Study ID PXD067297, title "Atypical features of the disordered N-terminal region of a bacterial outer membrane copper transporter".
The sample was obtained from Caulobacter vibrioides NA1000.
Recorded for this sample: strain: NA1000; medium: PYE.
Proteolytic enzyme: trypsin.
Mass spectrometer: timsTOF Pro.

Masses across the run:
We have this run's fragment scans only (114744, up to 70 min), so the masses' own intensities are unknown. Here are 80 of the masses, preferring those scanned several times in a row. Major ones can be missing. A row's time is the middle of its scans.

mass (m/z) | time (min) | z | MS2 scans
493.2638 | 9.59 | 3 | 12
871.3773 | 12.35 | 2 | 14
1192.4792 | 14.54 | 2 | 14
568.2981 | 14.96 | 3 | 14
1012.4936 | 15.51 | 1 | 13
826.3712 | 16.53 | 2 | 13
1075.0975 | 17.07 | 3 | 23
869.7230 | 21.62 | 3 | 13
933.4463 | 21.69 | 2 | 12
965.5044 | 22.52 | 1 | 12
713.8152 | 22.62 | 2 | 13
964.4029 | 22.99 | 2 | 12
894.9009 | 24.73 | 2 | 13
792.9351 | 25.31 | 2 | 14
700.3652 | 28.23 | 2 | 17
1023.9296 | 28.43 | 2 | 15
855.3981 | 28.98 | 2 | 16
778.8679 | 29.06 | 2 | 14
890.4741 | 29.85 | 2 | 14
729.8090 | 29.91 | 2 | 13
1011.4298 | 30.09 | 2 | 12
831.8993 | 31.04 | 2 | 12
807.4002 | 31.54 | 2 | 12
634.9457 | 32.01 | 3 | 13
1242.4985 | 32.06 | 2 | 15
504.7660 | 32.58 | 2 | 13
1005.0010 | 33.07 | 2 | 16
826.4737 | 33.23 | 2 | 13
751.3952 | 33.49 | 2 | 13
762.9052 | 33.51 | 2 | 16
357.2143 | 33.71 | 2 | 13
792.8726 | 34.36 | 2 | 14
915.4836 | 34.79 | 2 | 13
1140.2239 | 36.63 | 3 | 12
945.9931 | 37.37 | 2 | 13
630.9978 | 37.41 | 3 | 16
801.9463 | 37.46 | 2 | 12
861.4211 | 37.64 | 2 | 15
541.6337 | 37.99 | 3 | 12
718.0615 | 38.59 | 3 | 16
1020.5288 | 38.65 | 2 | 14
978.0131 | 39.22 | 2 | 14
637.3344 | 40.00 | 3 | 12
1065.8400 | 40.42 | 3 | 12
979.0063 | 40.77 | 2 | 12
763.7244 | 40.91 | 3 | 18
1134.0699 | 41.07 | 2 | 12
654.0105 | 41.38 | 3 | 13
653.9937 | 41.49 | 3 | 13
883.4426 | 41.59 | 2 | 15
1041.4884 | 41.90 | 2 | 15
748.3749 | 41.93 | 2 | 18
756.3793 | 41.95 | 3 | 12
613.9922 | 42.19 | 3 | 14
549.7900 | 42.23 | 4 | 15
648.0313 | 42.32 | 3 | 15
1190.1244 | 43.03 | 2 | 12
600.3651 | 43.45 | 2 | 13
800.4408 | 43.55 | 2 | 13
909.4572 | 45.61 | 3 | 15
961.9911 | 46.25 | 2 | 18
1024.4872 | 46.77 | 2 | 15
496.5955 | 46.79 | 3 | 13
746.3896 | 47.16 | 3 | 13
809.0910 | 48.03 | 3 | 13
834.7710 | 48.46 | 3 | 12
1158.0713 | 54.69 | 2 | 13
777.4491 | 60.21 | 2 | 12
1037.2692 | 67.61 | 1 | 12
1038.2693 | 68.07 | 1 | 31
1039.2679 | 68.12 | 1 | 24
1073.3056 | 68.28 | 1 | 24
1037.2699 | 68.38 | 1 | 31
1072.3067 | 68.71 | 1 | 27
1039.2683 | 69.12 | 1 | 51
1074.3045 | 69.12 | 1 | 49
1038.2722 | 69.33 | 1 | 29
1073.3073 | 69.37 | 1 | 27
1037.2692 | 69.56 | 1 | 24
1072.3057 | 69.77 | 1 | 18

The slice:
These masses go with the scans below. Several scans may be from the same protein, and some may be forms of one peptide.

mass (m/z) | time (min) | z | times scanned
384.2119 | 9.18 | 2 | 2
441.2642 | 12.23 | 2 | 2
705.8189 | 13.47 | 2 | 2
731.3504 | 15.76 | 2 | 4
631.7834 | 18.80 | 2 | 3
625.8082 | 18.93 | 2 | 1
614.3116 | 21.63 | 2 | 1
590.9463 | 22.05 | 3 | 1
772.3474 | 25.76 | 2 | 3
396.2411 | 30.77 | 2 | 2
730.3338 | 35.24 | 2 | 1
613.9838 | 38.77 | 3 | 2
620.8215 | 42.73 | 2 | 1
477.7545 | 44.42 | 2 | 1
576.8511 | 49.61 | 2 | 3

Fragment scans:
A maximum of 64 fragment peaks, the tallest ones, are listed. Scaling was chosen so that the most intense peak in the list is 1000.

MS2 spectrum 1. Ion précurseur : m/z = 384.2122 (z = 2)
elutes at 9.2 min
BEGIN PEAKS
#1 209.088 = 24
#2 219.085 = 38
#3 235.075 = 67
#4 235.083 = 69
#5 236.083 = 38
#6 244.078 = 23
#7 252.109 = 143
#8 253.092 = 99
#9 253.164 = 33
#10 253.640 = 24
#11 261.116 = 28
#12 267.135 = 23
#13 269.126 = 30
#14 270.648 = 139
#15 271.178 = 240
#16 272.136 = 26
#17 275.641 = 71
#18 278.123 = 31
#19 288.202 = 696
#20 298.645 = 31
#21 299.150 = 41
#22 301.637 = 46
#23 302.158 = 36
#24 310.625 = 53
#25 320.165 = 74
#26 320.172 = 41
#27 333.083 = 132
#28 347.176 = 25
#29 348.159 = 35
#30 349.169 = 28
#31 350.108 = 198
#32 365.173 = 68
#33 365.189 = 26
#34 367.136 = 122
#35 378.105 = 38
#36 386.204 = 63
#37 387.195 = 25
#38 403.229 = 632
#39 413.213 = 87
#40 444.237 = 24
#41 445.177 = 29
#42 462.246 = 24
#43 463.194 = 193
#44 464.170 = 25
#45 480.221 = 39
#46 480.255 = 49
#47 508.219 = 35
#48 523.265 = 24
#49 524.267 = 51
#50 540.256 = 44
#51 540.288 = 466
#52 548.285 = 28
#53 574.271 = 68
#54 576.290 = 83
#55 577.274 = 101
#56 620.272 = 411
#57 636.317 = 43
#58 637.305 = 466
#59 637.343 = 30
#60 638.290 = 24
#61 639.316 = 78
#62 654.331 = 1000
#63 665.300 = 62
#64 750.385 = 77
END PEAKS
Assignments: none made
Top candidate: unassigned

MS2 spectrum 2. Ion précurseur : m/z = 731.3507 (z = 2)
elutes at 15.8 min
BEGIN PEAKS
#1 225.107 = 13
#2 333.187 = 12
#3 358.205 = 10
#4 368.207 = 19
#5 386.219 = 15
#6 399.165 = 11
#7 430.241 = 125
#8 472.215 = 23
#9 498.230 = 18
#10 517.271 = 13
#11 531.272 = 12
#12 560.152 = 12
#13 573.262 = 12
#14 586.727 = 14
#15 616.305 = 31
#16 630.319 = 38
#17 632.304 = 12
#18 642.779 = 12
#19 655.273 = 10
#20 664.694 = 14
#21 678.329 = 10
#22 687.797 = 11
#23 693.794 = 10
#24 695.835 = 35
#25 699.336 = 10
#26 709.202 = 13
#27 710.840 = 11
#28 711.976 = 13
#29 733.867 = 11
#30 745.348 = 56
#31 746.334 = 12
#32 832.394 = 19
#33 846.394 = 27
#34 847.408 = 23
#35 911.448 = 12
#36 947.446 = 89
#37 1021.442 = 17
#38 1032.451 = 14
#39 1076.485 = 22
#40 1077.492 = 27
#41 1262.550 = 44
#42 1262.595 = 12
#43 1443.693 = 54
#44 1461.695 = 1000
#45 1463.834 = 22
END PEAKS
Assignments:
* 333.187 = y_3
* 368.207 = b_3-H2O
* 386.219 = b_3
* 430.241 = y_4
* 498.230 = b_4-NH3
* 616.305 = b_5
* 630.319 = y_6
* 695.835 = y_12^2
* 699.336 = b_6-H2O
* 745.348 = y_7
* 832.394 = b_7
* 846.394 = y_8
* 947.446 = y_9
* 1032.451 = b_9
* 1076.485 = y_10
* 1077.492 = y_10 iso1
* 1262.550 = y_11
* 1461.695 = p
Top candidate: AKWETTDAEPGTR - 99%

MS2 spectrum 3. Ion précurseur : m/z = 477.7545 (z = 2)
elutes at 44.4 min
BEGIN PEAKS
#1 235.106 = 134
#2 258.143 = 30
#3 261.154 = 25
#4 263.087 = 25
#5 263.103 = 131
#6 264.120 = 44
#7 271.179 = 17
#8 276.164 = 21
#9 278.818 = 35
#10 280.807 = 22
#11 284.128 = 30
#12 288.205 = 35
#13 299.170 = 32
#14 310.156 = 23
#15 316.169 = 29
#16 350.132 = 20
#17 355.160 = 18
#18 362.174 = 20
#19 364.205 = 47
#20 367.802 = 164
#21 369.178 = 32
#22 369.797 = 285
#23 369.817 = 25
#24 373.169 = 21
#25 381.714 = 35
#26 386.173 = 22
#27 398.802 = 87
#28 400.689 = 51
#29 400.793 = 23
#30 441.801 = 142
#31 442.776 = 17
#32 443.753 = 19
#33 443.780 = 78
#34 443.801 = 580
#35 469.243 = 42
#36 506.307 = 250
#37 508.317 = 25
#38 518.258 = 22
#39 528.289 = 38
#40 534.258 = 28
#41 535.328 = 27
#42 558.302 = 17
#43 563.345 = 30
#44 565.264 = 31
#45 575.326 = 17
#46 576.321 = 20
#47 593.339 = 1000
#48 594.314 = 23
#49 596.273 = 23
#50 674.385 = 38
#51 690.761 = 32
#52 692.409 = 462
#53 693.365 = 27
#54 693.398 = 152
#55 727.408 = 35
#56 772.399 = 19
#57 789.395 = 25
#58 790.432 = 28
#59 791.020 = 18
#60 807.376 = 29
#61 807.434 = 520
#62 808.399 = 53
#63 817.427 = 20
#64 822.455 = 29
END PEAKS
Assignments:
* 235.106 = a_2
* 258.143 = internal VSA
* 263.103 = b_2
* 271.179 = y_2-NH3
* 288.205 = y_2
* 362.174 = b_3
* 373.169 = internal DVSA
* 469.243 = p-NH3^2
* 506.307 = y_4
* 575.326 = y_5-H2O
* 576.321 = y_5-NH3
* 593.339 = y_5
* 692.409 = y_6
* 807.434 = y_7
Top candidate: FDVSAFIR - 99%

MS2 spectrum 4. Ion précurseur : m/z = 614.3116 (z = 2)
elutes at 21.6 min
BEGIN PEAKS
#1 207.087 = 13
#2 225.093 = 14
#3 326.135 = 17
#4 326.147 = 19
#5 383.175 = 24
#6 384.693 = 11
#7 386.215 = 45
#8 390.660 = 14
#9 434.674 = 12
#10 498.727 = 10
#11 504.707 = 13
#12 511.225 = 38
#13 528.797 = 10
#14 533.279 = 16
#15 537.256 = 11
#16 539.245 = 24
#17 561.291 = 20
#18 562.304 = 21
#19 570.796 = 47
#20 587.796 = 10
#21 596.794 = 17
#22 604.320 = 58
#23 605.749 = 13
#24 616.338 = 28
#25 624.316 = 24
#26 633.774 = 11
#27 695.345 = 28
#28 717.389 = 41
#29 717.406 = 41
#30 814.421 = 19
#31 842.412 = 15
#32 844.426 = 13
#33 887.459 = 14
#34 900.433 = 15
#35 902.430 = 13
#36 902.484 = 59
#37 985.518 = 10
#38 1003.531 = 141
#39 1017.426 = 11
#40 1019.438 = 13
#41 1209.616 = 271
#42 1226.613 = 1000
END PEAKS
Assignments:
* 207.087 = b_2-H2O
* 326.147 = b_3
* 383.175 = b_4
* 386.215 = y_4
* 511.225 = b_5
* 533.279 = y_5
* 570.796 = y_11^2
* 604.320 = y_6
* 624.316 = b_6
* 695.345 = b_7
* 717.406 = y_7
* 814.421 = a_8
* 842.412 = b_8
* 902.484 = y_9
* 985.518 = y_10-H2O
* 1003.531 = y_10
Top candidate: SHTGQIAFPGGR - 99%

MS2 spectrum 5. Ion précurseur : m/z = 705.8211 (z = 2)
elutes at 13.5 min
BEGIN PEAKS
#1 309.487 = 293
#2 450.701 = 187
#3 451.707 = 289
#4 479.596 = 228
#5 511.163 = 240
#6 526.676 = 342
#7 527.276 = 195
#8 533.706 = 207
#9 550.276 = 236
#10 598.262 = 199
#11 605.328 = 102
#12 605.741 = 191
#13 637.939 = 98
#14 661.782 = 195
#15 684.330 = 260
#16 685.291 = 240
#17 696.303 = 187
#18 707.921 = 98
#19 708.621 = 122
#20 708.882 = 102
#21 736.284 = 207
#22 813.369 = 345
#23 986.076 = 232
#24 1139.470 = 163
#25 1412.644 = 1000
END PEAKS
Assignments: none made
Top candidate: no confident match

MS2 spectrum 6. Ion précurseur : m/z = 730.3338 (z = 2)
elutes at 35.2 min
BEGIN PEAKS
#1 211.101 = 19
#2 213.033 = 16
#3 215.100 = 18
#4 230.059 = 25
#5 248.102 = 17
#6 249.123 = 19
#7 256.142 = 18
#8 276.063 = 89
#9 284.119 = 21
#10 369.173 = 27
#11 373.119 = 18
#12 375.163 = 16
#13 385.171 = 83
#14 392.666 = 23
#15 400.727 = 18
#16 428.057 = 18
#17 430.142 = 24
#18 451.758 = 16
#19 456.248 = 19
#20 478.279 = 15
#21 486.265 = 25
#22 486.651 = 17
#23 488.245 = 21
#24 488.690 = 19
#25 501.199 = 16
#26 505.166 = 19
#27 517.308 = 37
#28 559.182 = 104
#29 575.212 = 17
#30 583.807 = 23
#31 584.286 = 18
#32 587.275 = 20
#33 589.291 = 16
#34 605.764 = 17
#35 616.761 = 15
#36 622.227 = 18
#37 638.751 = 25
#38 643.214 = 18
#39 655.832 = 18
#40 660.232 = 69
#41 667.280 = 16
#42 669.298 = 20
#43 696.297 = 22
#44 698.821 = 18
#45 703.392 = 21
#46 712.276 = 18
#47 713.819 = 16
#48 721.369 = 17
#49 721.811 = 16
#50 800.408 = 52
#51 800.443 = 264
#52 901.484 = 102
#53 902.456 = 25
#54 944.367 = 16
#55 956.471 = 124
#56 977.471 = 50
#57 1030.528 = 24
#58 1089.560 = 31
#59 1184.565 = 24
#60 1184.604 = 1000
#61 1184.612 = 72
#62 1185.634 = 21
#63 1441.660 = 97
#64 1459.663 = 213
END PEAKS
Assignments:
* 276.063 = b_2
* 373.119 = b_3
* 385.171 = internal PGET
* 400.727 = y_7^2
* 430.142 = b_4
* 517.308 = y_5
* 559.182 = b_5
* 583.807 = y_11-H2O^2
* 584.286 = y_11-NH3^2
* 660.232 = b_6
* 703.392 = y_6
* 721.811 = p-NH3^2
* 800.443 = y_7
* 901.484 = y_8
* 1030.528 = y_9
* 1184.604 = y_11
* 1459.663 = p
Top candidate: C[Carbamidomethyl]DPGETPWGTALR - 99%

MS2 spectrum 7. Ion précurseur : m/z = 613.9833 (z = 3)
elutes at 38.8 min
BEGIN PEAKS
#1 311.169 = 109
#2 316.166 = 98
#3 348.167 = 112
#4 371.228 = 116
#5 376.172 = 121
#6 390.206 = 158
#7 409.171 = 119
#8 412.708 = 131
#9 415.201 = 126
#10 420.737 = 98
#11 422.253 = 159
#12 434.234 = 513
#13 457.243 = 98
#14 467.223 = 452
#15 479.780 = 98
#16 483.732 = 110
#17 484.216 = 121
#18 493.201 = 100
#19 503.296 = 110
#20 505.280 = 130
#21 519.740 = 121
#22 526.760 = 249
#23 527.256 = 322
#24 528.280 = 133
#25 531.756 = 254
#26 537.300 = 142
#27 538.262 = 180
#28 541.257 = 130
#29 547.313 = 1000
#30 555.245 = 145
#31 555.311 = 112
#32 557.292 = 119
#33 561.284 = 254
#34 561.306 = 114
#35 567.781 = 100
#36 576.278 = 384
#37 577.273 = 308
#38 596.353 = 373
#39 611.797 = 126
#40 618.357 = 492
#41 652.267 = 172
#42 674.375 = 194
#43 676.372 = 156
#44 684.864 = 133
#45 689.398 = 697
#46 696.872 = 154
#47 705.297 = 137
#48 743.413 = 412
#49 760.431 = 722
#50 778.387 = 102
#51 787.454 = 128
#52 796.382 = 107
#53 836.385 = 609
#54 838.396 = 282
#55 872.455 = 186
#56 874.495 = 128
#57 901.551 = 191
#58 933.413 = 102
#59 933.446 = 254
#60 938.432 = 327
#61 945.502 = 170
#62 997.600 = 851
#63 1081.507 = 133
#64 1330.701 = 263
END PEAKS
Assignments:
* 316.166 = internal PFA
* 434.234 = y_4
* 467.223 = b_10^2
* 531.756 = b_11-H2O^2
* 547.313 = y_5
* 576.278 = b_12^2
* 611.797 = b_13^2
* 618.357 = y_6
* 689.398 = y_7
* 743.413 = y_8-NH3
* 760.431 = y_8
* 836.385 = b_9
* 933.446 = b_10
Top candidate: LAAGHGVDDPFAAAISATR - 90%

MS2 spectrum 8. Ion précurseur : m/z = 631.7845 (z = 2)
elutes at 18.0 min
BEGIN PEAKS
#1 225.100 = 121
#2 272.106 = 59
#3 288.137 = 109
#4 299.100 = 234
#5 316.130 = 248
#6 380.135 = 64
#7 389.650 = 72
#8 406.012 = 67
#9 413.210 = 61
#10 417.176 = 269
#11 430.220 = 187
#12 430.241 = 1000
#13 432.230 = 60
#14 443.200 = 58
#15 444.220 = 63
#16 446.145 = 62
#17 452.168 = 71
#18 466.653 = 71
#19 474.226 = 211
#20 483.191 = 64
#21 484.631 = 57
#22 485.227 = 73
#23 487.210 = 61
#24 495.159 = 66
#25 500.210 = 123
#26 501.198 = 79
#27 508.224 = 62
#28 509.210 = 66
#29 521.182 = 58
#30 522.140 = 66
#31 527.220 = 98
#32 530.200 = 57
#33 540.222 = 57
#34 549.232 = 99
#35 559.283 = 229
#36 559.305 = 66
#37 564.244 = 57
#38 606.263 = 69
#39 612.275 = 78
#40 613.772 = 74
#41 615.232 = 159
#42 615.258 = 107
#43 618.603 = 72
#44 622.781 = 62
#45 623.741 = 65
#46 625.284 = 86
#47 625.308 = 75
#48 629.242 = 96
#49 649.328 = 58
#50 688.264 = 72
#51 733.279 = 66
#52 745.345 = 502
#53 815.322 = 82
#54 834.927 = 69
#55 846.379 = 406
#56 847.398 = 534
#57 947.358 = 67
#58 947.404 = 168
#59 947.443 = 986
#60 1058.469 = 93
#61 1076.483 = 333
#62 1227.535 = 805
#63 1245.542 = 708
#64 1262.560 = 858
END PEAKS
Compared with scan 2, this peptide measures about 199.13 Da lighter. Recurring here: that scan's y_4, y_7, y_9 and y_10. Shifted by that mass: that scan's b_5 to 417.176 (b_3 here).
Assignments:
* 288.137 = a_2
* 316.130 = b_2
* 413.210 = y_4-NH3
* 417.176 = b_3
* 430.241 = y_4
* 474.226 = y_9^2
* 500.210 = b_4-H2O
* 559.283 = y_5
* 622.781 = p-H2O^2
* 745.345 = y_7
* 815.322 = b_7-H2O
* 947.443 = y_9
* 1058.469 = y_10-H2O
* 1076.483 = y_10
* 1262.560 = p
Top candidate: WETTDAEPGTR - 99%

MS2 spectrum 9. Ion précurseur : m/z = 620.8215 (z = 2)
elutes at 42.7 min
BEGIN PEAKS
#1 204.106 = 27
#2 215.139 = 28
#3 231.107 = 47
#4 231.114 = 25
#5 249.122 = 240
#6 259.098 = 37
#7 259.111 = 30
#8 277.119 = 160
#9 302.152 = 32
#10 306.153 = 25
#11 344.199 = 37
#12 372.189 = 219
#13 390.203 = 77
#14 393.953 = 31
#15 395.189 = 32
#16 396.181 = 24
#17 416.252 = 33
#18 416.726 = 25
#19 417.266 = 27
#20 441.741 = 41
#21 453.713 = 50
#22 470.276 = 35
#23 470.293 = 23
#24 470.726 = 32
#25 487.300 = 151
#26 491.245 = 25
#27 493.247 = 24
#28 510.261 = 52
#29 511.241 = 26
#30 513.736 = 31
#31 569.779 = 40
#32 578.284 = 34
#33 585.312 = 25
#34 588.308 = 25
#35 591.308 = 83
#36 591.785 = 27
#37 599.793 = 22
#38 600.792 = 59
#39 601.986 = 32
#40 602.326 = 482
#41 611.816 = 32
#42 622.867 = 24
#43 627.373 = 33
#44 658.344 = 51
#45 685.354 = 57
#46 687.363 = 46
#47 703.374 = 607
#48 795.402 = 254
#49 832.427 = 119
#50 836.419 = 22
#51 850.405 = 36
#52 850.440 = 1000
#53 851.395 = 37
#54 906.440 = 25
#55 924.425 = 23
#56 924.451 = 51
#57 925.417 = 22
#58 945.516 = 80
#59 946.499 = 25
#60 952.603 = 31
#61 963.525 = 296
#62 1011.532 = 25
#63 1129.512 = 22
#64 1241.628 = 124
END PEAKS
Assignments:
* 249.122 = a_2
* 259.111 = b_2-H2O
* 277.119 = b_2
* 372.189 = b_3-H2O
* 390.203 = b_3
* 470.276 = y_4-NH3
* 487.300 = y_4
* 602.326 = y_5
* 703.374 = y_6
* 832.427 = y_7-H2O
* 850.440 = y_7
* 945.516 = y_8-H2O
* 946.499 = y_8-NH3
* 963.525 = y_8
Top candidate: EFLFTDAQLR at M+1 - 90%

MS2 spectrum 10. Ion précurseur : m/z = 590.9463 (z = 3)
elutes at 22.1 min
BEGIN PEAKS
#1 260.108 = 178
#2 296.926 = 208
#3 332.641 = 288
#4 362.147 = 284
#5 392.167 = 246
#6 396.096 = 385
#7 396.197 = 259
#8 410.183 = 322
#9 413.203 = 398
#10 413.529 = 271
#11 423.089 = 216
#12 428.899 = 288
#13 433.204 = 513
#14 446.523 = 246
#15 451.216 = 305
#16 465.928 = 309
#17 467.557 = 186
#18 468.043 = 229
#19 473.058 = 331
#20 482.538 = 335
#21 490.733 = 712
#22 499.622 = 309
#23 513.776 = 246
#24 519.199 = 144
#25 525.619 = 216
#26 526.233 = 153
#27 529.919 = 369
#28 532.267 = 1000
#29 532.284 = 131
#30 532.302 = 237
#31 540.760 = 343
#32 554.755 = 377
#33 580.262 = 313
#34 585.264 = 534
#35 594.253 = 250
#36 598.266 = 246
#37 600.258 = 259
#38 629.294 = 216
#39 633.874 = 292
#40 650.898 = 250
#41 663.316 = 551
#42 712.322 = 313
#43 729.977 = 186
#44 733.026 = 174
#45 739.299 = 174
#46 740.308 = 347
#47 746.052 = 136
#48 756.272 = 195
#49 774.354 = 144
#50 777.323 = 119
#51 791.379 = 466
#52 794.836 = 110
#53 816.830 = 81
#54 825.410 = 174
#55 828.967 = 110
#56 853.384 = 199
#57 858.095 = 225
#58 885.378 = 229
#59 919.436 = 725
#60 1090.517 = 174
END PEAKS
Assignments:
* 332.641 = b_6-H2O^2
* 396.197 = y_6^2
* 433.204 = y_3
* 451.216 = y_7-H2O^2
* 490.733 = b_9^2
* 532.267 = y_4
* 554.755 = b_10^2
* 585.264 = p-NH3^3
* 663.316 = y_5
* 739.299 = b_7
* 774.354 = y_6-NH3
* 791.379 = y_6
* 919.436 = y_7
* 1090.517 = b_10-H2O
Top candidate: ARDHSDGLQQMVEER - 90%

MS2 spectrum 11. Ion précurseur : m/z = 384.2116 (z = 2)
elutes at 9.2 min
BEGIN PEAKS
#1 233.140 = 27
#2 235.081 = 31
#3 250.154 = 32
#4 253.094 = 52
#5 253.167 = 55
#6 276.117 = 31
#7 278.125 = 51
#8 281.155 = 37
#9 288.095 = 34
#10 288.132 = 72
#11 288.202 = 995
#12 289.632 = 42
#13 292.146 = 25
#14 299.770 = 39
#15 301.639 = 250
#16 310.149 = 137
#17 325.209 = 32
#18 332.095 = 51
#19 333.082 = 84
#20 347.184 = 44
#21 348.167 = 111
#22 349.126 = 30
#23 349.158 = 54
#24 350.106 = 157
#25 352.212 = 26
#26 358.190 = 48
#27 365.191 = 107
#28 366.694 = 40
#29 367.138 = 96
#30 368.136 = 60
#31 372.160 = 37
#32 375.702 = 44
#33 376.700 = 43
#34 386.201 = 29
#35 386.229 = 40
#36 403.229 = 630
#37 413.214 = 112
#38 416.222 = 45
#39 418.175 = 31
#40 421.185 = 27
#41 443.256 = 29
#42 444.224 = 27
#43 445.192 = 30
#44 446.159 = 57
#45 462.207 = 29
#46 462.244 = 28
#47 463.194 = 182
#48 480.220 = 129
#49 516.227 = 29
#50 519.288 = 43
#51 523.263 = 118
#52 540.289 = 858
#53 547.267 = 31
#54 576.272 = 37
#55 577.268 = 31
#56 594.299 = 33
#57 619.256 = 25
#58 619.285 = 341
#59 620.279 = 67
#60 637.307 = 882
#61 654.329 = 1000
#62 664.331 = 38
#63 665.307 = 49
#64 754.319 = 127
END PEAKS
Assignments: none made
Top candidate: unknown

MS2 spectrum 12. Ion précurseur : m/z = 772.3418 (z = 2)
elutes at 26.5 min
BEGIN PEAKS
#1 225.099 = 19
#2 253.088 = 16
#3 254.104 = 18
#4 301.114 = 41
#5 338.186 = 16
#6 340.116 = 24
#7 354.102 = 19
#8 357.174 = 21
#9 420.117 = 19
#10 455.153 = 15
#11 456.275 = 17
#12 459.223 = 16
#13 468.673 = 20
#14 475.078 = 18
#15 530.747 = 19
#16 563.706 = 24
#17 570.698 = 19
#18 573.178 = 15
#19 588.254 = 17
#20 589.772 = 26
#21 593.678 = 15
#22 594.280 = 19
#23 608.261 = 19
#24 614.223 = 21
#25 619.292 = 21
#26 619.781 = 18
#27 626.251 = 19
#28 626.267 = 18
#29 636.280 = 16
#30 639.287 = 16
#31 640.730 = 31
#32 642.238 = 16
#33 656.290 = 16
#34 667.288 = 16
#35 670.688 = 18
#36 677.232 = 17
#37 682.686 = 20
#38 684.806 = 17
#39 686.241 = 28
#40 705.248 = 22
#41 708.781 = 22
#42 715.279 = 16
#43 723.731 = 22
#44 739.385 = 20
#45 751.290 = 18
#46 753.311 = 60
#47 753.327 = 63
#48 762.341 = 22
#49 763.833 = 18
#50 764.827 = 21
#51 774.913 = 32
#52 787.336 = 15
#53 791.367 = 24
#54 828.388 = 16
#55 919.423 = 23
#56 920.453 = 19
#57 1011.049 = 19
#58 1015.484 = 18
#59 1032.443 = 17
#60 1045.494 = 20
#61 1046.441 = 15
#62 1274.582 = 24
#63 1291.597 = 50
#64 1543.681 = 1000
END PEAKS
Assignments:
* 225.099 = a_2
* 253.088 = b_2
* 455.153 = b_4
* 753.311 = b_7
* 763.833 = p-NH3^2
* 791.367 = y_6
* 919.423 = y_7
* 1015.484 = y_8-NH3
* 1291.597 = y_11
* 1543.681 = p
Top candidate: DHSDGLQQMVEER - 90%

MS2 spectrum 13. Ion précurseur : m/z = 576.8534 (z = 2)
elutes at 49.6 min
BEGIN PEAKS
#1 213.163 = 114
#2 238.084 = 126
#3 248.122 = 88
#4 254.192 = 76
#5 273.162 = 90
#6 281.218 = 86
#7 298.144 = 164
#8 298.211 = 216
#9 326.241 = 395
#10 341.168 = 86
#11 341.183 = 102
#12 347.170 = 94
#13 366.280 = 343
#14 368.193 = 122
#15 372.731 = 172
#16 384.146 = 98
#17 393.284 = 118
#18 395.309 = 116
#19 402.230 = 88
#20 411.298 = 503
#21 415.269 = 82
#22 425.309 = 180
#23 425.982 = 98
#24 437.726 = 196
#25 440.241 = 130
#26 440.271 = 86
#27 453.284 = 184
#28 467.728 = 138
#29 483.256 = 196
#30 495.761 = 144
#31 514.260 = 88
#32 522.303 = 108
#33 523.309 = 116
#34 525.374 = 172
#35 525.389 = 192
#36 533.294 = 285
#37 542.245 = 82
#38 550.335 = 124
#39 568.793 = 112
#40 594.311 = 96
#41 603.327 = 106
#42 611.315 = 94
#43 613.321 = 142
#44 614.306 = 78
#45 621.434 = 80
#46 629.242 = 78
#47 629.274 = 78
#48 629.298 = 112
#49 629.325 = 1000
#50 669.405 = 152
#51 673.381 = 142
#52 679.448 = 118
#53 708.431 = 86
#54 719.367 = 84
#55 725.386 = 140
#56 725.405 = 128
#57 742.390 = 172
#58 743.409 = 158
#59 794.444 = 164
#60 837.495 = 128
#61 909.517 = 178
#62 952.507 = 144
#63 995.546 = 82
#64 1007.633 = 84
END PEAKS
Assignments:
* 248.122 = y_2
* 298.211 = b_3
* 326.241 = internal VLL
* 393.284 = b_4-H2O
* 411.298 = b_4
* 425.309 = internal VVLL
* 483.256 = internal PINGT
* 514.260 = y_5-H2O
* 611.315 = y_6-H2O
* 621.434 = b_6
* 629.325 = y_6
* 725.386 = y_7-NH3
* 837.495 = y_8-H2O
Top candidate: VVVLLPINGTQ - 99%

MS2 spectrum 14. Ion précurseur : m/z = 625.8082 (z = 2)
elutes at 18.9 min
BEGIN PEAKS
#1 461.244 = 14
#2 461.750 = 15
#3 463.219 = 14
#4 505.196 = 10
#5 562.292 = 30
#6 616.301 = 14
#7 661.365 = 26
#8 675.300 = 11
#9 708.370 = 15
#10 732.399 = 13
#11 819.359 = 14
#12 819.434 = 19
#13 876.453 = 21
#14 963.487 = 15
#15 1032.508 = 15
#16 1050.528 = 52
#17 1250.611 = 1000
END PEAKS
Assignments:
* 461.244 = y_8^2
* 461.750 = y_8^2 iso1
* 708.370 = y_6
* 819.359 = b_7
* 1032.508 = y_9-H2O
* 1050.528 = y_9
* 1250.611 = p
Top candidate: AEEGRFESLGR - 90%

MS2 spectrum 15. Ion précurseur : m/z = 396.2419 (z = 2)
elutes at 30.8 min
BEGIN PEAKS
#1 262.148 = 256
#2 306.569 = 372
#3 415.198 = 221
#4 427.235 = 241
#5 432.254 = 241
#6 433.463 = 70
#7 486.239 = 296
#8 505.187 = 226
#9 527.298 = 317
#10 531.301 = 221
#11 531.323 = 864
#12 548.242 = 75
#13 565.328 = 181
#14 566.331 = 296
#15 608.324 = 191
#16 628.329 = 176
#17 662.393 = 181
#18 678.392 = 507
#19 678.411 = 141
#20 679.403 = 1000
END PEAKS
Assignments:
* 262.148 = y_2
* 432.254 = y_4
* 531.323 = y_5
* 678.392 = y_6
Top candidate: IFVGLSR - 99%

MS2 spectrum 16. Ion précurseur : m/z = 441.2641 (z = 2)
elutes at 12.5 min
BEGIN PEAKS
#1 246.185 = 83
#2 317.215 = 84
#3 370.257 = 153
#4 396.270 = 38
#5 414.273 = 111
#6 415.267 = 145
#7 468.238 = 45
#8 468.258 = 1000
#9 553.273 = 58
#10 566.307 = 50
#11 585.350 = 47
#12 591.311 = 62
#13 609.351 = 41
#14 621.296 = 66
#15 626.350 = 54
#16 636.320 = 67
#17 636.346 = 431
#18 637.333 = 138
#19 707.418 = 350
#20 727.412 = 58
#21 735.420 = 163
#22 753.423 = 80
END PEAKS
Assignments:
* 246.185 = y_2
* 317.215 = y_3
* 414.273 = y_4
* 468.258 = b_4
* 626.350 = y_6
* 636.346 = b_6
* 707.418 = y_7-H2O
* 735.420 = b_7
Top candidate: RVPDPAVK - 99%

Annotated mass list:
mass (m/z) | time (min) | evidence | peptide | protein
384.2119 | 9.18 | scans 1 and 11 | unknown | -
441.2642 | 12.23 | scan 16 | RVPDPAVK | lovK
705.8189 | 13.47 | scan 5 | unknown | -
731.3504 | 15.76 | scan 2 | AKWETTDAEPGTR | lovK
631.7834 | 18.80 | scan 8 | WETTDAEPGTR | lovK
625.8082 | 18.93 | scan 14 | AEEGRFESLGR | DUF983 domain-containing protein (A0A0H3CCP1)
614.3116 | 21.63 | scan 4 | SHTGQIAFPGGR | CoA pyrophosphatase (A0A0H3C5T9)
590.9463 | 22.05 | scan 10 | ARDHSDGLQQMVEER | lovK
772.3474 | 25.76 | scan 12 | DHSDGLQQMVEER | lovK
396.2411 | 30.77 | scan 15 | IFVGLSR | lovK
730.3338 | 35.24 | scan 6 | C[Carbamidomethyl]DPGETPWGTALR | CoA pyrophosphatase (A0A0H3C5T9)
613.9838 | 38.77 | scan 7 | LAAGHGVDDPFAAAISATR | lovK
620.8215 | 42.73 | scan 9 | EFLFTDAQLR at M+1 | uup
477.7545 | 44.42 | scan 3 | FDVSAFIR | lovK
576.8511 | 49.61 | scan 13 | VVVLLPINGTQ | lovK

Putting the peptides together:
- Scans 2, 3, 7, 8, 10, 12, 13, 15 and 16: 9 peptides of Photosensory histidine protein kinase LovK (lovK, A0A0H3C379). These scans cover residues 14-32, 146-160, 199-206, 235-242, 300-306 and 345-368 of its 368 residues.
- Scans 4 and 6: 2 peptides of CoA pyrophosphatase (CCNA_00412, A0A0H3C5T9). These scans cover residues 75-99 of its 216 residues.